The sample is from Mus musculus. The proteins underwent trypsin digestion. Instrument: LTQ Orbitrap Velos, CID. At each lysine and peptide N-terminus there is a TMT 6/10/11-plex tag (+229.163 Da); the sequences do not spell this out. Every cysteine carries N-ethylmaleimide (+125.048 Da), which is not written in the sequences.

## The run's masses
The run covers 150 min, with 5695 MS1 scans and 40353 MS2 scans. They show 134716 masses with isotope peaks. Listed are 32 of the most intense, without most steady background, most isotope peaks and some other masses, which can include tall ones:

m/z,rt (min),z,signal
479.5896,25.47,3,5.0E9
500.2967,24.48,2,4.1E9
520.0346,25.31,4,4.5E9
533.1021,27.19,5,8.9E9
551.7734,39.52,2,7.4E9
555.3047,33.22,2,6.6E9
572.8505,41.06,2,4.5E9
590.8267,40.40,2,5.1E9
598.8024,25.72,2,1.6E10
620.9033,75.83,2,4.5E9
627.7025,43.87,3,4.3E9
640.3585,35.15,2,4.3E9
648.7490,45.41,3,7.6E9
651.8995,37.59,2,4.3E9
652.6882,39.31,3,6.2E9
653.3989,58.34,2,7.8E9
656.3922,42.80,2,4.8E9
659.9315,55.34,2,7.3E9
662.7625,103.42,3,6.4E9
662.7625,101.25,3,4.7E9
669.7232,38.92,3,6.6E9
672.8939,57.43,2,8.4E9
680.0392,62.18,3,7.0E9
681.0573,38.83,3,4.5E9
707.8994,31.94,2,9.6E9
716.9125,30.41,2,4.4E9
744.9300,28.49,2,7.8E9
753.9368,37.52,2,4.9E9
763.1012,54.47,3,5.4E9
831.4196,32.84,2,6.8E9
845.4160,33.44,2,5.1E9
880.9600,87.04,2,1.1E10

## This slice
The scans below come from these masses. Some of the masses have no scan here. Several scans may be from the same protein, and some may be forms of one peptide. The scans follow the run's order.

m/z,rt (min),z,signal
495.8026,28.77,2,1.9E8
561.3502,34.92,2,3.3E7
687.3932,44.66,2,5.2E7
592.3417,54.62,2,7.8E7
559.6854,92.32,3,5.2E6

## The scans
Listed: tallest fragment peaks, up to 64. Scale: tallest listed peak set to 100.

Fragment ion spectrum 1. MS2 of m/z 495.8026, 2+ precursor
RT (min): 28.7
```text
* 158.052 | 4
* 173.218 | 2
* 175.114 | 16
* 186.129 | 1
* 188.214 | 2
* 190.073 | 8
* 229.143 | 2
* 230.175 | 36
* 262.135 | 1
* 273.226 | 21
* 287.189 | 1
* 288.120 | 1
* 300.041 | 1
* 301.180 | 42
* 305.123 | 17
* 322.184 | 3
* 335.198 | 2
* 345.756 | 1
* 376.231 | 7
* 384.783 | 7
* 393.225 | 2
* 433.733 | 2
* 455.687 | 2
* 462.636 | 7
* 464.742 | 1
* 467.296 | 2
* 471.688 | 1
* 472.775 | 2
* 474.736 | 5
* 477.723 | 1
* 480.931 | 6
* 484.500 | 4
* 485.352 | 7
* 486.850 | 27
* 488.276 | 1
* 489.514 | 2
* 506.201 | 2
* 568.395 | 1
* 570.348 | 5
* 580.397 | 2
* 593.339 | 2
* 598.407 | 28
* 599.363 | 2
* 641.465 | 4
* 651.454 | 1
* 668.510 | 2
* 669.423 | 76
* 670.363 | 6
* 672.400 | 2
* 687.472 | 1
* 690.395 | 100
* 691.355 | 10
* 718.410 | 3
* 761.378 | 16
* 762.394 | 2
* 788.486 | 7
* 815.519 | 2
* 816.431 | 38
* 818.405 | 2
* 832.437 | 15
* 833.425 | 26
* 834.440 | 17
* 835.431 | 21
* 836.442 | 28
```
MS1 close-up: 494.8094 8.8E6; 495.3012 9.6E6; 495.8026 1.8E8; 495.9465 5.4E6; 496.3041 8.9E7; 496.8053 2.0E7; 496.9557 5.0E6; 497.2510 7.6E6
Fragment annotation:
ion	m/z
y1 +R	175.114
y2 +F	322.184
y3 +A	393.225
y5 +SL	593.339
y6 +P	690.395
b5	669.423
y6-H2O	672.400
b3-H2O	467.296
Ranking:
#1 APSLAFR	very strong
From: TLC domain-containing protein 2 (Tlcd2, Q8VC26)

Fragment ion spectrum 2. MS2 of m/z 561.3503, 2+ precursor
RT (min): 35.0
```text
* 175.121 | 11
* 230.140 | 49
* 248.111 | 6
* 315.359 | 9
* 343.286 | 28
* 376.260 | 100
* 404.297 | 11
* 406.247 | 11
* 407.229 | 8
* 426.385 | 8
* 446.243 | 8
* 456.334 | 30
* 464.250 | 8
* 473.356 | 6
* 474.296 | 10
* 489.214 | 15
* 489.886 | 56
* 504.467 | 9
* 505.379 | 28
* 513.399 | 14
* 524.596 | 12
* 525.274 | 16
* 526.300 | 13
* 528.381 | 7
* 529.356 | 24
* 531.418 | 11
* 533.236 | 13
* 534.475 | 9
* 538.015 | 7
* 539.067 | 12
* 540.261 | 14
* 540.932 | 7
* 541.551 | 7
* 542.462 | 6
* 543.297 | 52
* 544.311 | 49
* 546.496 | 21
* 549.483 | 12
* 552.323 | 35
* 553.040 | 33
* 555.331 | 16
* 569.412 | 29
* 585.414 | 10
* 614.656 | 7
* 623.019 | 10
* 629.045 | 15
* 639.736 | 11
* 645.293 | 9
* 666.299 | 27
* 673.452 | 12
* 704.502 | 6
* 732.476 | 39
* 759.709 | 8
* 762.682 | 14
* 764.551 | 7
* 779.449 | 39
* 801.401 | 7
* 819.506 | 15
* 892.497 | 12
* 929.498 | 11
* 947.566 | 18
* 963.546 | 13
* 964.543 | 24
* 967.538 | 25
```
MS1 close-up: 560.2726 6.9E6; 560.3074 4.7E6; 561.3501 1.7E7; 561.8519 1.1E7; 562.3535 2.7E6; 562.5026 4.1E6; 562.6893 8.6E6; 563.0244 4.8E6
Fragment annotation:
ion	m/z
y1 +R	175.121
y6	779.449
b2 +LL	456.334
b3 +L	569.412
b4 +Y	732.476
b5 +S	819.506
b6 +Q	947.566
prec-H2O^2	552.323
Ranking:
#1 LLLYSQR	very strong
From: Phospholipid-transporting ATPase ABCA1 (Abca1, P41233)

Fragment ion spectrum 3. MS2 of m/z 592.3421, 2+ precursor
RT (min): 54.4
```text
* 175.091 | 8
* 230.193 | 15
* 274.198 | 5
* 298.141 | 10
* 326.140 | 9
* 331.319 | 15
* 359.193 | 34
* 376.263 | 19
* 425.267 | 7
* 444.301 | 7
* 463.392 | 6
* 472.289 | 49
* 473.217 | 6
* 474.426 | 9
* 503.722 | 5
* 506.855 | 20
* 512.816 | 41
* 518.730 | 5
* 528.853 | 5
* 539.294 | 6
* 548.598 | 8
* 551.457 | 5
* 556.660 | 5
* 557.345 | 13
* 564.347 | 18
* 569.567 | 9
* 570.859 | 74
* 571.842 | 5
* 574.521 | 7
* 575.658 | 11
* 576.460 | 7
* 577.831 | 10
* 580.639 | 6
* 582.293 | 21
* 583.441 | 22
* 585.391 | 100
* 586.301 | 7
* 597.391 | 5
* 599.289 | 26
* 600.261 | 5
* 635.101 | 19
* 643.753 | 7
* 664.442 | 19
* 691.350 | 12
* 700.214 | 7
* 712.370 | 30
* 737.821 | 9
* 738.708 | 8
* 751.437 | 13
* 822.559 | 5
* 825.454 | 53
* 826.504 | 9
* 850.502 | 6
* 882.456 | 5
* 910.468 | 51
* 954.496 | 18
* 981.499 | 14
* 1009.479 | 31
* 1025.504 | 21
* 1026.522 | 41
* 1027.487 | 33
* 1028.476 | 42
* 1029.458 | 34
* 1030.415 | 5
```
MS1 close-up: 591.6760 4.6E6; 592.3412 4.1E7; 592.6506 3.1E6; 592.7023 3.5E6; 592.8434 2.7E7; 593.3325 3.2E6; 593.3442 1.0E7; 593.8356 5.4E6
Fragment annotation:
ion	m/z
y4	599.289
y5 +L	712.370
y6 +L	825.454
b2 +EL	472.289
Ranking:
#1 ELLPCVR	very strong
From: Ferroptosis suppressor protein 1 (Aifm2, Q8BUE4)

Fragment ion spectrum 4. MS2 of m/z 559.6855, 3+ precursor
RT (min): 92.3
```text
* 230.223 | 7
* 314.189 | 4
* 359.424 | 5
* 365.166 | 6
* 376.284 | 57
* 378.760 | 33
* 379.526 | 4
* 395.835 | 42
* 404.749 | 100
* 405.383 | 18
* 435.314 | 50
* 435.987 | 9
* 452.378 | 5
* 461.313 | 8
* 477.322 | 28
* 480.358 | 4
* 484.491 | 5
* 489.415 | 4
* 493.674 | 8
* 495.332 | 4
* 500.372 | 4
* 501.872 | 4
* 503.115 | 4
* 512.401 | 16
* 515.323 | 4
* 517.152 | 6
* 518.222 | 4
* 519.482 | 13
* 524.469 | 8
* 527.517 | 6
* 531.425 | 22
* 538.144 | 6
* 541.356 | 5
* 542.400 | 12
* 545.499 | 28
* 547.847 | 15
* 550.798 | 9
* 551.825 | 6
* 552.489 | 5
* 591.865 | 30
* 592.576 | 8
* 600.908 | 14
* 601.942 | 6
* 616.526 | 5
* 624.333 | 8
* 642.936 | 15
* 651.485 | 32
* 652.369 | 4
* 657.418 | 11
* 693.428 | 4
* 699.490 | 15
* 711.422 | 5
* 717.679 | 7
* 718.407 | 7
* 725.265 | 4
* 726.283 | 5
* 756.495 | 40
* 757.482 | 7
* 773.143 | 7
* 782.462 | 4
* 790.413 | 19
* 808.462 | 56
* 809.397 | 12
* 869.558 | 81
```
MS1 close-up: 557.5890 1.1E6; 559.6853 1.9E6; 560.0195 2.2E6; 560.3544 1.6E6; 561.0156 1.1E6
Fragment annotation:
ion	m/z
y1 +K	376.284
y2 +T	477.322
y4 +SF	711.422
y5 +P	808.462
y5^2	404.749
b4	657.418
b5 +V	756.495
b6 +L	869.558
y4-H2O	693.428
Ranking:
#1 LTVNVLPSFTK	moderate
From: Leucine-rich repeats and immunoglobulin-like domains protein 1 (Lrig1, P70193), if the peptide is right

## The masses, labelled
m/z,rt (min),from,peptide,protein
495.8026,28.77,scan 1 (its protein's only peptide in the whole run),APSLAFR,Tlcd2 (rests on one peptide)
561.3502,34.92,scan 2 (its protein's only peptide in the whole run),LLLYSQR,Abca1 (rests on one peptide)
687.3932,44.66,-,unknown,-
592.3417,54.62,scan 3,ELLPCVR,Aifm2
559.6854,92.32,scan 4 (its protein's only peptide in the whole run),LTVNVLPSFTK (uncertain),"Lrig1, if the peptide is right (rests on one peptide)"